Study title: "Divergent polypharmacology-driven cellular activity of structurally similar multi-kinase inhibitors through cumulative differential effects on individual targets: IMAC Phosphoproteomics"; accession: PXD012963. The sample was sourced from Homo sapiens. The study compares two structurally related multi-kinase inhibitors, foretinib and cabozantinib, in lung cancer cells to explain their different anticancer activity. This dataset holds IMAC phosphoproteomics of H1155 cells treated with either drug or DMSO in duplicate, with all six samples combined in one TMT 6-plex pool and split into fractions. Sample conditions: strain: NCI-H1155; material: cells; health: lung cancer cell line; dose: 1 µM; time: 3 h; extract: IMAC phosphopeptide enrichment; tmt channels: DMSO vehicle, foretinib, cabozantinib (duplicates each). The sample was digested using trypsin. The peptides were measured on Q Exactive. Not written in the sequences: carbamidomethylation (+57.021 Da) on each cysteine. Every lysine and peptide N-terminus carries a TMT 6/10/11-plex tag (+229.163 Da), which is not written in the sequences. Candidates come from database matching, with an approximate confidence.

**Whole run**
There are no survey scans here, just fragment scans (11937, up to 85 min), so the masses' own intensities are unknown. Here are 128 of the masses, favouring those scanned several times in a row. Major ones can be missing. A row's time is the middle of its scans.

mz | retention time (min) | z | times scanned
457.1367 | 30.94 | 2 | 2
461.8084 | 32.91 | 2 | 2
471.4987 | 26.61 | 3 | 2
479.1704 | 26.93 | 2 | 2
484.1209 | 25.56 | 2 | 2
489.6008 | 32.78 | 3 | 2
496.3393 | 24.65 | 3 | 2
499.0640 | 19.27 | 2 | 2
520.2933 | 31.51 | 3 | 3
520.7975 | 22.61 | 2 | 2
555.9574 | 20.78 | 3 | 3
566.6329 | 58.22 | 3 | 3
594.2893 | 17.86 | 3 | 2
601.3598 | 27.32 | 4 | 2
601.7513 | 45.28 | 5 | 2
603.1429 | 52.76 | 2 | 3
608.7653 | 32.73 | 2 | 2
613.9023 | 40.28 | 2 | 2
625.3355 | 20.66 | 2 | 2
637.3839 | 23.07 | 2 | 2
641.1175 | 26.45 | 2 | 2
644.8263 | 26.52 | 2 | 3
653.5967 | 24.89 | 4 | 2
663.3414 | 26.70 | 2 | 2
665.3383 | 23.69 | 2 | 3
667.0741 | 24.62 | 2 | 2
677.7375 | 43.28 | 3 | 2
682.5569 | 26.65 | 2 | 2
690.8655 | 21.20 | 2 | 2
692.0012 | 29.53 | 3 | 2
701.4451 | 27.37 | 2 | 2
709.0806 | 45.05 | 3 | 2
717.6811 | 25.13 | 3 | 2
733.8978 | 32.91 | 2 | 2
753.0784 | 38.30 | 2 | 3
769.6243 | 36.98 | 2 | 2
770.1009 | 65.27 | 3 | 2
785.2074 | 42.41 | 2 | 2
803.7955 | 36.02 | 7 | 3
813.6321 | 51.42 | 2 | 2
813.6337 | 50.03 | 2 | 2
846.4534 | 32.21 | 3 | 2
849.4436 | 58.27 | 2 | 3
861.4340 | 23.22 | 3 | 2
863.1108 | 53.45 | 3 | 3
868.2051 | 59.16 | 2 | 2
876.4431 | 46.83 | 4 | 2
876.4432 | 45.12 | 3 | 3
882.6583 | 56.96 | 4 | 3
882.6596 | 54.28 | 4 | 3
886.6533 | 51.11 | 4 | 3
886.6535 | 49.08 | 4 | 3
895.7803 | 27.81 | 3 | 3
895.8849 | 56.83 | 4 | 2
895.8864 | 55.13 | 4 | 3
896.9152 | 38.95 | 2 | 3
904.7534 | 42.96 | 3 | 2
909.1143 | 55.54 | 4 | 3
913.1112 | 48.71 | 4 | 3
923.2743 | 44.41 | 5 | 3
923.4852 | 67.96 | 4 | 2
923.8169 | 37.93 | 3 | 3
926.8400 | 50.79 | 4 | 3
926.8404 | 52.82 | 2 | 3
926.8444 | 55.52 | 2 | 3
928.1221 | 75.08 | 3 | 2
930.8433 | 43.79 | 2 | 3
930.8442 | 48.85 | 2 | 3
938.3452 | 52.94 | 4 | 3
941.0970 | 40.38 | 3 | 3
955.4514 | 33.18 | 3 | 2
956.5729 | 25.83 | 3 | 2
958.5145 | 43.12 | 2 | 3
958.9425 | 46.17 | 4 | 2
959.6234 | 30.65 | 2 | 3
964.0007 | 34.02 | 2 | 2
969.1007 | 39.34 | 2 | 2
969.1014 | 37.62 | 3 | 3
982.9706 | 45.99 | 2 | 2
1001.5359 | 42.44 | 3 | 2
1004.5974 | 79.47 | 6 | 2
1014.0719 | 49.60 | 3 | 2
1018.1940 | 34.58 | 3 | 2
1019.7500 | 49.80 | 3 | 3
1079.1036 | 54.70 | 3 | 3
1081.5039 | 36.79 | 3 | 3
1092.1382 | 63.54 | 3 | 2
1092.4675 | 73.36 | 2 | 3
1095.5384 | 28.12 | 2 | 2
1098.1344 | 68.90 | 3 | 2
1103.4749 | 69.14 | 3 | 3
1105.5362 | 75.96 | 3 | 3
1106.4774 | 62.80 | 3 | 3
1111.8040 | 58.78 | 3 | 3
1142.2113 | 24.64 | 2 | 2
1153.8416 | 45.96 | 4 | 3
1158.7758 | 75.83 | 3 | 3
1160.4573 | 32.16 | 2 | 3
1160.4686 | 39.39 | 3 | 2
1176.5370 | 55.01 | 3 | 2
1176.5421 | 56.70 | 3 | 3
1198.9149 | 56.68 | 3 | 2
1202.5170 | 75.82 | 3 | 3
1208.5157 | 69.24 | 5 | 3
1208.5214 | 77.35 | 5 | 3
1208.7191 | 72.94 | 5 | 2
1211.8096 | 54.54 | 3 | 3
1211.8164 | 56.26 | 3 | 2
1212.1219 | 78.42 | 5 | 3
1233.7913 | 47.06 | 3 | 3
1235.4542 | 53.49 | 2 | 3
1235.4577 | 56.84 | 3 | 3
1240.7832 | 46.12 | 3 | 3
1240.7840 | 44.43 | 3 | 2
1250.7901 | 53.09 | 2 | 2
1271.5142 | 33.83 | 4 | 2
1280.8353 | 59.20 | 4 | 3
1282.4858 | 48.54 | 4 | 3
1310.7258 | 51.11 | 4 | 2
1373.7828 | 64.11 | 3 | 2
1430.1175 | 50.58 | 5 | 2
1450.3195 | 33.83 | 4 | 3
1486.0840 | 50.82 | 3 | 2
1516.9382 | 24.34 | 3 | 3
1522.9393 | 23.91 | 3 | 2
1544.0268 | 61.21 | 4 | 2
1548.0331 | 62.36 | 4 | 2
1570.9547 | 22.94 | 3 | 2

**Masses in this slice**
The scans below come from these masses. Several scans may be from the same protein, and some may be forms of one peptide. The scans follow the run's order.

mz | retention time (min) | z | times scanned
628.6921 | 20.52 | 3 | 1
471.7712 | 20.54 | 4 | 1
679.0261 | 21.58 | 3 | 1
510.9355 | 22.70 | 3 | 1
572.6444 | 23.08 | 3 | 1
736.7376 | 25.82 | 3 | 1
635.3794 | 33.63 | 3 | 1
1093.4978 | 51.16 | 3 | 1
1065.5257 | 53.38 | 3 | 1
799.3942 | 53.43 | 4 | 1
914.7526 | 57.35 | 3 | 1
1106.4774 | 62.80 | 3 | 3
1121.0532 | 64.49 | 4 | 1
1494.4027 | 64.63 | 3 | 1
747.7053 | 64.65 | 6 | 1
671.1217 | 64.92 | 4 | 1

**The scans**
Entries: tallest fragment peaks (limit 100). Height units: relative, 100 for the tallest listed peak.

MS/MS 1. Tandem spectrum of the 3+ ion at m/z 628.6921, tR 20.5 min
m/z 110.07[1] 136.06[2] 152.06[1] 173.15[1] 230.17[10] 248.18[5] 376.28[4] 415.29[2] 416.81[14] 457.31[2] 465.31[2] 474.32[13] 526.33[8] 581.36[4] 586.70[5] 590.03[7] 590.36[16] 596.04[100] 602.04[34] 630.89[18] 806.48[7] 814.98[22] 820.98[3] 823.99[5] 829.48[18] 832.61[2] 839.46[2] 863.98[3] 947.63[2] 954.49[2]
Rank 1: ARS(+79.97)PTDDKVK
Confidence: 98%
Protein: Serine/threonine-protein kinase PRP4 homolog (PRP4K, Q13523)
Ion assignments: 230.17 is intact tag, 376.28 is y1, 416.81 is y3 2+, 457.31 is b2, 465.31 is y4-H2O 2+, 474.32 is y4 2+, 526.33 is b3-H3PO4, 596.04 is precursor-H3PO4 3+, 630.89 is y7 2+, 832.61 is y3, 839.46 is b6-H3PO4, 947.63 is y4, 954.49 is b7-H3PO4

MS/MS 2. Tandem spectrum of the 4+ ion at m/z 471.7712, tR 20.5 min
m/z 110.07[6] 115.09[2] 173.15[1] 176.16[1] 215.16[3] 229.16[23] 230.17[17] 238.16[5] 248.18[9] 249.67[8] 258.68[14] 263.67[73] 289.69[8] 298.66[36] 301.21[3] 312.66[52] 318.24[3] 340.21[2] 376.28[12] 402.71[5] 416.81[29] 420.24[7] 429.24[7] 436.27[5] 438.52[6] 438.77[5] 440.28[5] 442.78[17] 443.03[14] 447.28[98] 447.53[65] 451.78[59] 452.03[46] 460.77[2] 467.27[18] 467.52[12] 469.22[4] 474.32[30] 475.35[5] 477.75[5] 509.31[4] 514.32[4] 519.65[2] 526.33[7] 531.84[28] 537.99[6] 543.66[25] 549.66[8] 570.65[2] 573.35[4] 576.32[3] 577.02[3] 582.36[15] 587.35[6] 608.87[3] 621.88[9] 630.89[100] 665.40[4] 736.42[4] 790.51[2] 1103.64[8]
Same neutral mass as scan 1, in a different charge state and at about the same time. The peaks in common include scan 1's y1, y3 2+, y4 2+ and y7 2+.
Rank 1: ARS(+79.97)PTDDKVK
Confidence: 99%
Protein: Serine/threonine-protein kinase PRP4 homolog (PRP4K, Q13523)
Ion assignments: 229.16 is b2 2+, 230.17 is intact tag, 263.67 is b3-H3PO4 2+, 301.21 is b1, 312.66 is b3 2+, 376.28 is y1, 402.71 is b5-H2O 2+, 416.81 is y3 2+, 420.24 is b6-H3PO4 2+, 447.28 is precursor-H3PO4 4+, 447.53 is precursor-H3PO4 4+ iso1, 467.27 is precursor-H2O 4+, 467.52 is precursor-NH3 4+, 469.22 is b6 2+, 474.32 is y4 2+, 475.35 is y2, 477.75 is b7-H3PO4 2+, 526.33 is b3-H3PO4, 531.84 is y5 2+, 573.35 is y6-H2O 2+, 582.36 is y6 2+, 621.88 is y7-H2O 2+, 630.89 is y7 2+, 665.40 is y8-H3PO4 2+

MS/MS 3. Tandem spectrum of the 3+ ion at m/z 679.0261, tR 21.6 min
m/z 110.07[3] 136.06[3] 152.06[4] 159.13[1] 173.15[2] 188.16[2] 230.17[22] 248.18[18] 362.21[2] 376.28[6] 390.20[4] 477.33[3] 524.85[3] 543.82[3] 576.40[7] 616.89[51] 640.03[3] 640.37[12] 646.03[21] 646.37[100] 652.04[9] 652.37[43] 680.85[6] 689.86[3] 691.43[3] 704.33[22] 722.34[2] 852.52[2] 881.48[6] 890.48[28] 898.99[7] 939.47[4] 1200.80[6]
Rank 1: CSTGS(+79.97)PSKDVTK via the M+1 peak
Confidence: 80%
Other candidates: CS(+79.97)TGSPSKDVTK via the M+1 peak, probability 10%
These differ only in where the modification sits.
Protein: Centrosomal protein of 170 kDa (CEP170, Q5SW79)
Ion assignments (top candidate): 230.17 is intact tag, 362.21 is a1, 376.28 is y1, 390.20 is b1, 477.33 is y2, 524.85 is y5 2+, 576.40 is y3, 616.89 is y7 2+, 646.03 is precursor-H3PO4 3+, 646.37 is precursor-H3PO4 3+ iso1, 680.85 is b9-H3PO4 2+, 691.43 is y4, 704.33 is b5-H3PO4

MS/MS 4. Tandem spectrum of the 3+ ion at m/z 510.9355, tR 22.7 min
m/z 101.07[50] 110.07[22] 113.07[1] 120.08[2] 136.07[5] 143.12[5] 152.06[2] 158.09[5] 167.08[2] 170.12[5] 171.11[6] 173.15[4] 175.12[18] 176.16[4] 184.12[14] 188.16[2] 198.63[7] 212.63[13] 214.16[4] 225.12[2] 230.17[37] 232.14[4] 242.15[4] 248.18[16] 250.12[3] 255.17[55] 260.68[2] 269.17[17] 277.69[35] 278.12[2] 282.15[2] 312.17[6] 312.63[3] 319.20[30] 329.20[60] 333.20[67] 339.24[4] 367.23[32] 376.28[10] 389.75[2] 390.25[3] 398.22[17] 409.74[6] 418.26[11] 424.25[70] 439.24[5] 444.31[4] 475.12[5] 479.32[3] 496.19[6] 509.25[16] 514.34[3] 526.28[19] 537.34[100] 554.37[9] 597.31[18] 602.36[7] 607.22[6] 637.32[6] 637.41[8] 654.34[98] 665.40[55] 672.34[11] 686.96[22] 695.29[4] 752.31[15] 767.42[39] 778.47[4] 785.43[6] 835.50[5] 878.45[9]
Rank 1: HGLQLGAQS(+79.97)PGR via the M+1 peak
Confidence: 90%
Ion assignments: 101.07 is imm(Q), 110.07 is imm(H), 143.12 is internal GL-CO, 158.09 is y1-NH3, 171.11 is internal GL, 175.12 is y1, 184.12 is b1 2+, 212.63 is b2 2+, 214.16 is internal LQ-CO, 230.17 is intact tag, 232.14 is y2, 242.15 is internal LQ, 269.17 is b3 2+, 312.17 is y3-NH3, 312.63 is y5 2+, 329.20 is y3, 333.20 is b4 2+, 339.24 is a1, 367.23 is b1, 389.75 is b5 2+, 390.25 is b5 2+ iso1, 398.22 is y4-H3PO4, 409.74 is b6-NH3 2+, 418.26 is b6 2+, 424.25 is b2, 496.19 is y4, 526.28 is y5-H3PO4, 537.34 is b3, 597.31 is y6-H3PO4, 607.22 is y5-NH3, 637.41 is a4, 654.34 is y7-H3PO4, 665.40 is b4, 695.29 is y6, 752.31 is y7, 767.42 is y8-H3PO4, 778.47 is b5, 835.50 is b6

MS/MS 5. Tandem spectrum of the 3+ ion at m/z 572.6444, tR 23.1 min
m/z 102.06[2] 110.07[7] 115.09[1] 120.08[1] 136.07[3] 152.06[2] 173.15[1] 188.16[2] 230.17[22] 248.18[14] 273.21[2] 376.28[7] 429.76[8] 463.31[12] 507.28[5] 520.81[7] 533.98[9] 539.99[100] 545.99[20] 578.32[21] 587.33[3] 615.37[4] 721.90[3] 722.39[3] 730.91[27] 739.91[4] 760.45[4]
Rank 1: ANSISRLS(+79.97)DSK
Confidence: 95%
Protein: Centrosomal protein of 170 kDa (CEP170, Q5SW79)
Ion assignments: 230.17 is intact tag, 273.21 is a1, 376.28 is y1, 429.76 is b6 2+, 463.31 is y2, 520.81 is b8-H3PO4 2+, 539.99 is precursor-H3PO4 3+, 578.32 is b9-H3PO4 2+, 615.37 is b4, 760.45 is y5-H3PO4

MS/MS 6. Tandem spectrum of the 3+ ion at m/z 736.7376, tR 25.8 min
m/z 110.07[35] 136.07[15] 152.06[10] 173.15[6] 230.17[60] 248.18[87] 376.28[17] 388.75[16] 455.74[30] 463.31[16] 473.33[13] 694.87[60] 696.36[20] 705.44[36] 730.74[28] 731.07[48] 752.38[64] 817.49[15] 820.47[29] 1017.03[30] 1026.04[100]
Rank 1: DKDRNWDDIESK
Confidence: 90%
Protein: Centrosomal protein of 170 kDa (CEP170, Q5SW79) (or a close relative)
Ion assignments: 230.17 is intact tag, 376.28 is y1, 463.31 is y2, 694.87 is b7 2+, 696.36 is y9 2+, 705.44 is y4, 730.74 is precursor-H2O 3+, 731.07 is precursor-NH3 3+, 817.49 is b3, 820.47 is y5

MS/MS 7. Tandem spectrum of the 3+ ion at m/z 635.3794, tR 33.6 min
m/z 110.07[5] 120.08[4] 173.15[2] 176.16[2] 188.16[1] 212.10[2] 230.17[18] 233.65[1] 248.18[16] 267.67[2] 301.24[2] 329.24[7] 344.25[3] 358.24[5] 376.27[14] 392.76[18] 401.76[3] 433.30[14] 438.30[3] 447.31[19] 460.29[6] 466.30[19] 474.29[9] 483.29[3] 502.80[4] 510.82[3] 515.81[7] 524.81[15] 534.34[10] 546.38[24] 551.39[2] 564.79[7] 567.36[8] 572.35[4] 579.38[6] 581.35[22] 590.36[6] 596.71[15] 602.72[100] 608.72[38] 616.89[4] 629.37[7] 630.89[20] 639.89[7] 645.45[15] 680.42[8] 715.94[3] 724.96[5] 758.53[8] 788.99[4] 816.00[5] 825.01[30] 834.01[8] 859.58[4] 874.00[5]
Rank 1: QKS(+79.97)YTLVVAK
Confidence: 95%
Protein: Band 4.1-like protein 2 (EPB41L2, O43491)
Ion assignments: 230.17 is intact tag, 376.27 is y1, 392.76 is b3-H3PO4 2+, 447.31 is y2, 474.29 is b4-H3PO4 2+, 524.81 is b5-H3PO4 2+, 546.38 is y3, 564.79 is b5-H2O 2+, 581.35 is b6-H3PO4 2+, 602.72 is precursor-H3PO4 3+, 629.37 is precursor-H2O 3+, 630.89 is b7-H3PO4 2+, 645.45 is y4, 680.42 is b8-H3PO4 2+, 715.94 is b9-H3PO4 2+, 724.96 is y9-H3PO4 2+, 758.53 is y5, 859.58 is y6

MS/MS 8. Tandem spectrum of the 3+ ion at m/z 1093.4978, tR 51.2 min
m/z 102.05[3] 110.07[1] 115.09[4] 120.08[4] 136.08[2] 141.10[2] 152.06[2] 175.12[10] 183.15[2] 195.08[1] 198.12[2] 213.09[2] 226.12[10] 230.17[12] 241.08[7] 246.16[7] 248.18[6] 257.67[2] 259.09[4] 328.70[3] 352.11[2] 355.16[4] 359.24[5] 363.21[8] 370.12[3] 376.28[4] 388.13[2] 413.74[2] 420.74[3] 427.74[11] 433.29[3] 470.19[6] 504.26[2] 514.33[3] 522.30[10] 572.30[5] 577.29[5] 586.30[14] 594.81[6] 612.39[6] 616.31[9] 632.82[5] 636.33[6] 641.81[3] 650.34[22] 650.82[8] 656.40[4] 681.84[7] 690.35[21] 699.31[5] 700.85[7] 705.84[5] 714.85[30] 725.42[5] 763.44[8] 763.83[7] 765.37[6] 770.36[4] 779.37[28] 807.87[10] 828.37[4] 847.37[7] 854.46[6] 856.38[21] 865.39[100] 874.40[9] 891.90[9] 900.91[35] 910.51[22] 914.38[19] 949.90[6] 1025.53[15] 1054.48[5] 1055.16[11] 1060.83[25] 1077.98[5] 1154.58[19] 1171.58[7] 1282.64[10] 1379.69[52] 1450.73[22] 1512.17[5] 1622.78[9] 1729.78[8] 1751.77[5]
Rank 1: QRAAS(+79.97)ESTEQEEGDAPQEDFIQYIAR via the M+1 peak
Confidence: 99%
Protein: Voltage-dependent calcium channel beta subunit-associated regulatory protein (CBARP, Q8N350)
Ion assignments: 102.05 is imm(E), 120.08 is imm(F), 136.08 is imm(Y), 175.12 is y1, 198.12 is internal PQ-CO, 226.12 is internal PQ, 230.17 is intact tag, 241.08 is internal EE-H2O, 246.16 is y2, 257.67 is b2 2+, 259.09 is internal EE, 328.70 is b4 2+, 355.16 is internal PQE, 359.24 is y3, 363.21 is b5-H3PO4 2+, 427.74 is b6-H3PO4 2+, 470.19 is internal PQED, 514.33 is b2, 522.30 is y4, 586.30 is b9-H3PO4 2+, 632.82 is y10-H2O 2+, 656.40 is b4, 681.84 is y11-NH3 2+, 690.35 is y11 2+, 699.31 is b10 2+, 714.85 is b11-H3PO4 2+, 725.42 is b5-H3PO4, 763.44 is y6, 763.83 is b11 2+, 779.37 is b12-H3PO4 2+, 807.87 is b13-H3PO4 2+, 854.46 is b6-H3PO4, 865.39 is b14-H3PO4 2+, 900.91 is b15-H3PO4 2+, 910.51 is y7, 914.38 is b14 2+, 949.90 is b15 2+, 1025.53 is y8, 1077.98 is b18-H3PO4 2+, 1154.58 is y9, 1171.58 is b9-H3PO4, 1282.64 is y10, 1379.69 is y11, 1450.73 is y12, 1622.78 is y14, 1729.78 is b14-H3PO4

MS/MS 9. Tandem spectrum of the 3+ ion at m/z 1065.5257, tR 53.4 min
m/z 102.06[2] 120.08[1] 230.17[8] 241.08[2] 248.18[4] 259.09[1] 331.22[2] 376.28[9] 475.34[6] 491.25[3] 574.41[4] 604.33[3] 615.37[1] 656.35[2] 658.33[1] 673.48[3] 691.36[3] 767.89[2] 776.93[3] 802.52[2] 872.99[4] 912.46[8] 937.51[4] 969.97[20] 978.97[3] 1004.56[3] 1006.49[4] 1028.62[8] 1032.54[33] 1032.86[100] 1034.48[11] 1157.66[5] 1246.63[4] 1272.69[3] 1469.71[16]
Rank 1: TCLSWEFS(+79.97)EKDDEPEEVVVK via the M+1 peak
Confidence: 99%
Protein: DNA excision repair protein ERCC-6-like (ERCC6L, Q2NKX8)
Ion assignments: 102.06 is imm(E), 120.08 is imm(F), 230.17 is intact tag, 241.08 is internal EE-H2O, 259.09 is internal EE, 331.22 is b1, 376.28 is y1, 475.34 is y2, 491.25 is b2, 574.41 is y3, 604.33 is b3, 673.48 is y4, 691.36 is b4, 802.52 is y5, 872.99 is y11 2+, 912.46 is b11-H3PO4 2+, 937.51 is y12 2+, 969.97 is b12-H3PO4 2+, 1006.49 is b6, 1028.62 is y7, 1032.54 is precursor-H3PO4 3+, 1034.48 is b13-H3PO4 2+, 1157.66 is y8, 1246.63 is y17-H3PO4 2+, 1272.69 is y9

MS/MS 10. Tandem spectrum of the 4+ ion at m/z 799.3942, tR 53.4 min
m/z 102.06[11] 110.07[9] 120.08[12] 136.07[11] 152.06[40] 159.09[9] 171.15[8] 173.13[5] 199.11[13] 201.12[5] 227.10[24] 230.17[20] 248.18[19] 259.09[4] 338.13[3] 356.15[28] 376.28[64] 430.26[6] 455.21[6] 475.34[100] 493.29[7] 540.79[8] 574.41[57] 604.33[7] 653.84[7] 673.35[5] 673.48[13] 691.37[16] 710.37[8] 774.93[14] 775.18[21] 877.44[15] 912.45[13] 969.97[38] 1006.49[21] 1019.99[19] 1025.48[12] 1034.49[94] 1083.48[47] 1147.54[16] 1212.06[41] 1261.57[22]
Rank 1: TCLSWEFS(+79.97)EKDDEPEEVVVK via the M+1 peak
Confidence: 99%
Protein: DNA excision repair protein ERCC-6-like (ERCC6L, Q2NKX8)
Ion assignments: 102.06 is imm(E), 120.08 is imm(F), 159.09 is imm(W), 173.13 is internal LS-CO, 201.12 is internal LS, 227.10 is internal EP, 230.17 is intact tag, 259.09 is internal EE, 338.13 is internal EPE-H2O, 356.15 is internal EPE, 376.28 is y1, 455.21 is internal PEEV, 475.34 is y2, 574.41 is y3, 604.33 is b3, 673.35 is b4-H2O, 673.48 is y4, 691.37 is b4, 877.44 is b5, 912.45 is b11-H3PO4 2+, 969.97 is b12-H3PO4 2+, 1006.49 is b6, 1034.49 is b13-H3PO4 2+, 1083.48 is b13 2+, 1147.54 is b15-H3PO4 2+, 1212.06 is b16-H3PO4 2+, 1261.57 is b17-H3PO4 2+

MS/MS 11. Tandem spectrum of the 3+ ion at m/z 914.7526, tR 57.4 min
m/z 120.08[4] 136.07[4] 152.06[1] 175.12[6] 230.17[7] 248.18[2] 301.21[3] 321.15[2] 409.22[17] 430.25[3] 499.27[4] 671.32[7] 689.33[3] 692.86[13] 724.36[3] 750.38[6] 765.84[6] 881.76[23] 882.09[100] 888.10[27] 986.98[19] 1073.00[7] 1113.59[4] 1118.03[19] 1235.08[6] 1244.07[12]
Rank 1: AES(+79.97)GDSLGSEDRDLLYSIDAYR via the M+1 peak
Confidence: 90%
Protein: Anillin (ANLN, Q9NQW6)
Ion assignments: 136.07 is imm(Y), 175.12 is y1, 230.17 is intact tag, 301.21 is b1, 321.15 is y2-NH3, 409.22 is y3, 430.25 is b2, 499.27 is b3-H3PO4, 671.32 is b5-H3PO4, 692.86 is y11 2+, 724.36 is y6, 750.38 is y12 2+, 765.84 is b13-H3PO4 2+, 881.76 is precursor-H3PO4 3+, 882.09 is precursor-H3PO4 3+ iso1, 986.98 is y17 2+, 1073.00 is y19 2+, 1113.59 is y9, 1118.03 is b19-H3PO4 2+, 1235.08 is b21-H3PO4 2+

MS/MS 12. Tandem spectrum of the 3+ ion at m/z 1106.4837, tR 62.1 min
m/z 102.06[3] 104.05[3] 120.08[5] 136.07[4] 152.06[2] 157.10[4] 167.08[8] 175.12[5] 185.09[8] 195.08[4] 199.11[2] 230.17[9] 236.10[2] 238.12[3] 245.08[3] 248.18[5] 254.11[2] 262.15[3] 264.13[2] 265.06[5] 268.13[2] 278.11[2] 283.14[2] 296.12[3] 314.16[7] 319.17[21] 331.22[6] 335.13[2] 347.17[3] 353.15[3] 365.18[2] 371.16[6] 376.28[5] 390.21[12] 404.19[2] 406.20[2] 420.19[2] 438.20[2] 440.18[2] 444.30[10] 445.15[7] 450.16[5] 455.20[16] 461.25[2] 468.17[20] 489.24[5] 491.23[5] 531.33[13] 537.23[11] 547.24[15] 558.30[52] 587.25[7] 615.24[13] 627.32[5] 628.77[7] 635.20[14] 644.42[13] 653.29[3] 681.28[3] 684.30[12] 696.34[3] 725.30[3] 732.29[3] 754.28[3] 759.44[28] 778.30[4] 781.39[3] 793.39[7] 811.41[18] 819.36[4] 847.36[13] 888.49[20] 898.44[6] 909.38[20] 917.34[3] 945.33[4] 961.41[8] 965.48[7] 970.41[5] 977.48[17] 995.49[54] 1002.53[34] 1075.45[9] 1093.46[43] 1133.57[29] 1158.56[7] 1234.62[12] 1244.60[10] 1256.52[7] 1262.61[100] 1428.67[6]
Rank 1: TISIDENMEPS(+79.97)P(+15.99)TGDFYPSPSS(+79.97)PAAGSR via the M+2 peak
Confidence: 65%
Other candidates: TISIDENMEP(+15.99)S(+79.97)PTGDFYPSPSS(+79.97)PAAGSR via the M+2 peak, probability 30%
These differ only in where the modification sits.
Protein: Nuclear factor 1 B-type (NFIB, O00712)
Ion assignments (top candidate): 102.06 is imm(E), 104.05 is imm(M), 120.08 is imm(F), 136.07 is imm(Y), 157.10 is internal PS-CO, 167.08 is internal PS-H2O, 175.12 is y1, 185.09 is internal PS, 230.17 is intact tag, 245.08 is internal DE, 262.15 is y2, 265.06 is internal PS(+79.97), 314.16 is y7-H3PO4 2+, 319.17 is y3, 331.22 is b1, 390.21 is y4, 406.20 is y9-H3PO4 2+, 444.30 is b2, 455.20 is y9 2+, 461.25 is y5, 531.33 is b3, 547.24 is y11 2+, 558.30 is y6, 627.32 is y7-H3PO4, 628.77 is y12 2+, 644.42 is b4, 725.30 is y7, 759.44 is b5, 811.41 is y9-H3PO4, 888.49 is b6, 898.44 is y10-H3PO4, 909.38 is y9, 995.49 is y11-H3PO4, 1002.53 is b7, 1075.45 is y11-H2O, 1093.46 is y11, 1133.57 is b8, 1158.56 is y12-H3PO4, 1234.62 is a9, 1244.60 is b9-H2O, 1256.52 is y12, 1262.61 is b9

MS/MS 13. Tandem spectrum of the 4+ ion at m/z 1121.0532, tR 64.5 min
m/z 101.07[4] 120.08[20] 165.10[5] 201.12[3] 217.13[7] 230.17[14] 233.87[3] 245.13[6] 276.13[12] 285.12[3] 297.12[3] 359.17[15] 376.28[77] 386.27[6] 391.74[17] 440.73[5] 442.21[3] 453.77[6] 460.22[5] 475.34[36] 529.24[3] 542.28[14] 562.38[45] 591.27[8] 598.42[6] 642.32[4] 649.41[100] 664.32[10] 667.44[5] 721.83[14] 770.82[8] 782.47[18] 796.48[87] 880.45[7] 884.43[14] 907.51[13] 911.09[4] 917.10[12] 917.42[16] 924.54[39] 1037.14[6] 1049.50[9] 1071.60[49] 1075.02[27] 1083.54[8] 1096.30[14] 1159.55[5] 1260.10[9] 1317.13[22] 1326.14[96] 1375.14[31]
Rank 1: RIVS(+79.97)DGEDEDDSFKDTSSINPFNTSLFQFSSVK via the M+2 peak
Confidence: 85%
Other candidates: RIVS(+79.97)DGEDEDDSFKDTSSINPFN(+0.98)TSLFQFSSVK via the M+1 peak, probability 10%
The 1 Da shift has two readings: isotope or deamidation.
Protein: DNA excision repair protein ERCC-6-like (ERCC6L, Q2NKX8)
Ion assignments (top candidate): 101.07 is imm(Q), 120.08 is imm(F), 201.12 is internal SI, 217.13 is internal PF-CO, 230.17 is intact tag, 245.13 is internal PF, 276.13 is internal FQ, 359.17 is internal NPF, 376.28 is y1, 386.27 is b1, 391.74 is b5-H3PO4 2+, 440.73 is b5 2+, 453.77 is y6-H2O 2+, 460.22 is internal PFNT, 475.34 is y2, 542.28 is b8-H3PO4 2+, 562.38 is y3, 591.27 is b8 2+, 598.42 is b3, 649.41 is y4, 664.32 is b10-H3PO4 2+, 667.44 is b4-H3PO4, 721.83 is b11-H3PO4 2+, 770.82 is b11 2+, 782.47 is b5-H3PO4, 796.48 is y5, 880.45 is b5, 907.51 is y6-NH3, 924.54 is y6, 1071.60 is y7, 1075.02 is b15-H3PO4 2+, 1326.14 is b20-H3PO4 2+, 1375.14 is b20 2+

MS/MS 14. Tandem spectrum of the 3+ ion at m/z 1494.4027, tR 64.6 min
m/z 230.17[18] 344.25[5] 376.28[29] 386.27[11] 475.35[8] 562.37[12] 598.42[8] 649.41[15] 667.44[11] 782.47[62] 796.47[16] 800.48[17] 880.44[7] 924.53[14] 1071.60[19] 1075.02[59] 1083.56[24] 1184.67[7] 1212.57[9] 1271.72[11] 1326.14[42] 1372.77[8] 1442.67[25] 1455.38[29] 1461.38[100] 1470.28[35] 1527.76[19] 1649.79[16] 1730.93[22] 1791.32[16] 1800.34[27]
Rank 1: RIVS(+79.97)DGEDEDDSFKDTSSINPFNTSLFQFSSVK via the M+2 peak
Confidence: 95%
Protein: DNA excision repair protein ERCC-6-like (ERCC6L, Q2NKX8)
Ion assignments: 230.17 is intact tag, 376.28 is y1, 386.27 is b1, 475.35 is y2, 562.37 is y3, 598.42 is b3, 649.41 is y4, 667.44 is b4-H3PO4, 782.47 is b5-H3PO4, 796.47 is y5, 880.44 is b5, 924.53 is y6, 1071.60 is y7, 1075.02 is b15-H3PO4 2+, 1083.56 is b8-H3PO4, 1212.57 is b18-H3PO4 2+, 1271.72 is y9, 1326.14 is b20-H3PO4 2+, 1372.77 is y10, 1442.67 is b11-H3PO4, 1470.28 is y22 2+, 1730.93 is y13

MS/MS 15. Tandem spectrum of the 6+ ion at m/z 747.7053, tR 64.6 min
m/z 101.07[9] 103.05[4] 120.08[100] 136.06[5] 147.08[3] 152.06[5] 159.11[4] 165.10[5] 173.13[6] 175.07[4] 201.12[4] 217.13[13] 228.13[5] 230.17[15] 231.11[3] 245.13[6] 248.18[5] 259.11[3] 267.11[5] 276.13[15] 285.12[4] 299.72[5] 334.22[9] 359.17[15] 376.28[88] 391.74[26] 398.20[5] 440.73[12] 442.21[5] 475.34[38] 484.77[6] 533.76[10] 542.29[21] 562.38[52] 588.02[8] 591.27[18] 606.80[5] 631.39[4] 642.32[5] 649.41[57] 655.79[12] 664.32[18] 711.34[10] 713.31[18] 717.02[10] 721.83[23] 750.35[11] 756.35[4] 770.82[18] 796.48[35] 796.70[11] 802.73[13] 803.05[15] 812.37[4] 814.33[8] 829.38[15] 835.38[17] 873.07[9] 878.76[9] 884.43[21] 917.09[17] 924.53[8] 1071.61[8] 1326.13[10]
Rank 1: RIVS(+79.97)DGEDEDDSFKDTSSINPFNTSLFQFSSVK via the M+2 peak
Confidence: 85%
Other candidates: RIVS(+79.97)DGEDEDDSFKDTSSINPFN(+0.98)TSLFQFSSVK via the M+1 peak, probability 10%
The 1 Da shift has two readings: isotope or deamidation.
Protein: DNA excision repair protein ERCC-6-like (ERCC6L, Q2NKX8)
Ion assignments (top candidate): 101.07 is imm(Q), 120.08 is imm(F), 147.08 is internal SS-CO, 173.13 is internal SI-CO, 175.07 is internal SS, 201.12 is internal SI, 217.13 is internal PF-CO, 228.13 is internal IN, 230.17 is intact tag, 245.13 is internal PF, 276.13 is internal FQ, 299.72 is b3 2+, 334.22 is b4-H3PO4 2+, 359.17 is internal NPF, 376.28 is y1, 391.74 is b5-H3PO4 2+, 440.73 is b5 2+, 475.34 is y2, 484.77 is b7-H3PO4 2+, 533.76 is b7 2+, 542.29 is b8-H3PO4 2+, 562.38 is y3, 591.27 is b8 2+, 606.80 is b9-H3PO4 2+, 631.39 is y4-H2O, 649.41 is y4, 655.79 is b9 2+, 664.32 is b10-H3PO4 2+, 711.34 is b14 3+, 713.31 is b10 2+, 721.83 is b11-H3PO4 2+, 770.82 is b11 2+, 796.48 is y5, 812.37 is b17 3+, 814.33 is b12 2+, 917.09 is b20 3+, 924.53 is y6, 1071.61 is y7

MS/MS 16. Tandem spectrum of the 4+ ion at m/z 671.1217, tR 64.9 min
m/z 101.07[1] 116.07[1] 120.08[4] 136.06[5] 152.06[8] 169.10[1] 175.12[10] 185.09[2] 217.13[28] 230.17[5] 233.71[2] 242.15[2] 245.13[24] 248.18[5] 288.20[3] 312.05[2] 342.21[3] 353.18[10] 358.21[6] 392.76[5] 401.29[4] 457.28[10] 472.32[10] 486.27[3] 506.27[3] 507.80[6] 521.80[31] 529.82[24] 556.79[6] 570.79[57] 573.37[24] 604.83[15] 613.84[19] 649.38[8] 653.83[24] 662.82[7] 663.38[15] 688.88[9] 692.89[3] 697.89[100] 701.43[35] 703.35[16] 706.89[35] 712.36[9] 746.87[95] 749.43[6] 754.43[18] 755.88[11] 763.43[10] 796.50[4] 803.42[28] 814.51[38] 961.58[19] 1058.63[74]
Rank 1: QKS(+79.97)EEPSVSIPFLQTALLR
Confidence: 99%
Protein: Centrosomal protein of 170 kDa (CEP170, Q5SW79)
Ion assignments: 101.07 is imm(Q), 120.08 is imm(F), 175.12 is y1, 185.09 is internal PS, 217.13 is internal PF-CO, 230.17 is intact tag, 242.15 is internal LQ, 245.13 is internal PF, 288.20 is y2, 342.21 is y6-H2O 2+, 358.21 is internal IPF, 392.76 is b3-H3PO4 2+, 401.29 is y3, 457.28 is b4-H3PO4 2+, 472.32 is y4, 486.27 is internal PFLQ, 506.27 is b4 2+, 521.80 is b5-H3PO4 2+, 529.82 is y9 2+, 570.79 is b5 2+, 573.37 is y5, 613.84 is b7-H3PO4 2+, 653.83 is b7-H2O 2+, 663.38 is b8-H3PO4 2+, 701.43 is y6, 703.35 is b8-H2O 2+, 706.89 is b9-H3PO4 2+, 712.36 is b8 2+, 746.87 is b9-H2O 2+, 755.88 is b9 2+, 763.43 is b10-H3PO4 2+, 796.50 is y7-H2O, 803.42 is b10-H2O 2+, 814.51 is y7, 961.58 is y8, 1058.63 is y9

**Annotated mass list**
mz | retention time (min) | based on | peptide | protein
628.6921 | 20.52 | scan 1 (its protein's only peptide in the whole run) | ARS(+79.97)PTDDKVK | PRP4K (rests on one peptide)
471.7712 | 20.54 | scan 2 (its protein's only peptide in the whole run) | ARS(+79.97)PTDDKVK | PRP4K (rests on one peptide)
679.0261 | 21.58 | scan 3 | CSTGS(+79.97)PSKDVTK via the M+1 peak (site uncertain) | CEP170
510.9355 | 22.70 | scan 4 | HGLQLGAQS(+79.97)PGR via the M+1 peak | -
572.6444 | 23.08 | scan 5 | ANSISRLS(+79.97)DSK | CEP170
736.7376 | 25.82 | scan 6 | DKDRNWDDIESK | CEP170 (or a close relative)
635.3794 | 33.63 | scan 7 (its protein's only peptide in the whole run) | QKS(+79.97)YTLVVAK | EPB41L2 (rests on one peptide)
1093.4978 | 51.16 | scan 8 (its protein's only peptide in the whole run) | QRAAS(+79.97)ESTEQEEGDAPQEDFIQYIAR via the M+1 peak | CBARP (rests on one peptide)
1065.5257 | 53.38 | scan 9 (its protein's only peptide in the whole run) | TCLSWEFS(+79.97)EKDDEPEEVVVK via the M+1 peak | ERCC6L (rests on one peptide)
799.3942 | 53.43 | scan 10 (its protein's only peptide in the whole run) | TCLSWEFS(+79.97)EKDDEPEEVVVK via the M+1 peak | ERCC6L (rests on one peptide)
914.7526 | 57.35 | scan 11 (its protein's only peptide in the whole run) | AES(+79.97)GDSLGSEDRDLLYSIDAYR via the M+1 peak | ANLN (rests on one peptide)
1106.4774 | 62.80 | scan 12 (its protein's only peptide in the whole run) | TISIDENMEPS(+79.97)P(+15.99)TGDFYPSPSS(+79.97)PAAGSR via the M+2 peak (site uncertain) | NFIB (rests on one peptide)
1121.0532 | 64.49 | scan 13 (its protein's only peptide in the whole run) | RIVS(+79.97)DGEDEDDSFKDTSSINPFNTSLFQFSSVK via the M+2 peak | ERCC6L (rests on one peptide)
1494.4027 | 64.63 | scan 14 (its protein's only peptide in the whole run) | RIVS(+79.97)DGEDEDDSFKDTSSINPFNTSLFQFSSVK via the M+2 peak | ERCC6L (rests on one peptide)
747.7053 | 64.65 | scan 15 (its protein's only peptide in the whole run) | RIVS(+79.97)DGEDEDDSFKDTSSINPFNTSLFQFSSVK via the M+2 peak | ERCC6L (rests on one peptide)
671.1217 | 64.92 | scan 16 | QKS(+79.97)EEPSVSIPFLQTALLR | CEP170

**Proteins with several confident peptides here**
- Scans 3, 5, 6 and 16: 4 peptides of Centrosomal protein of 170 kDa (CEP170, Q5SW79). These scans cover residues 444-462, 967-978, 1203-1213 and 1445-1456 of its 1584 residues. 1 of the peptides could also come from a close relative.
- Scans 9, 10, 13, 14 and 15: 2 peptides of DNA excision repair protein ERCC-6-like (ERCC6L, Q2NKX8). These scans cover residues 997-1016 and 1025-1057 of its 1250 residues.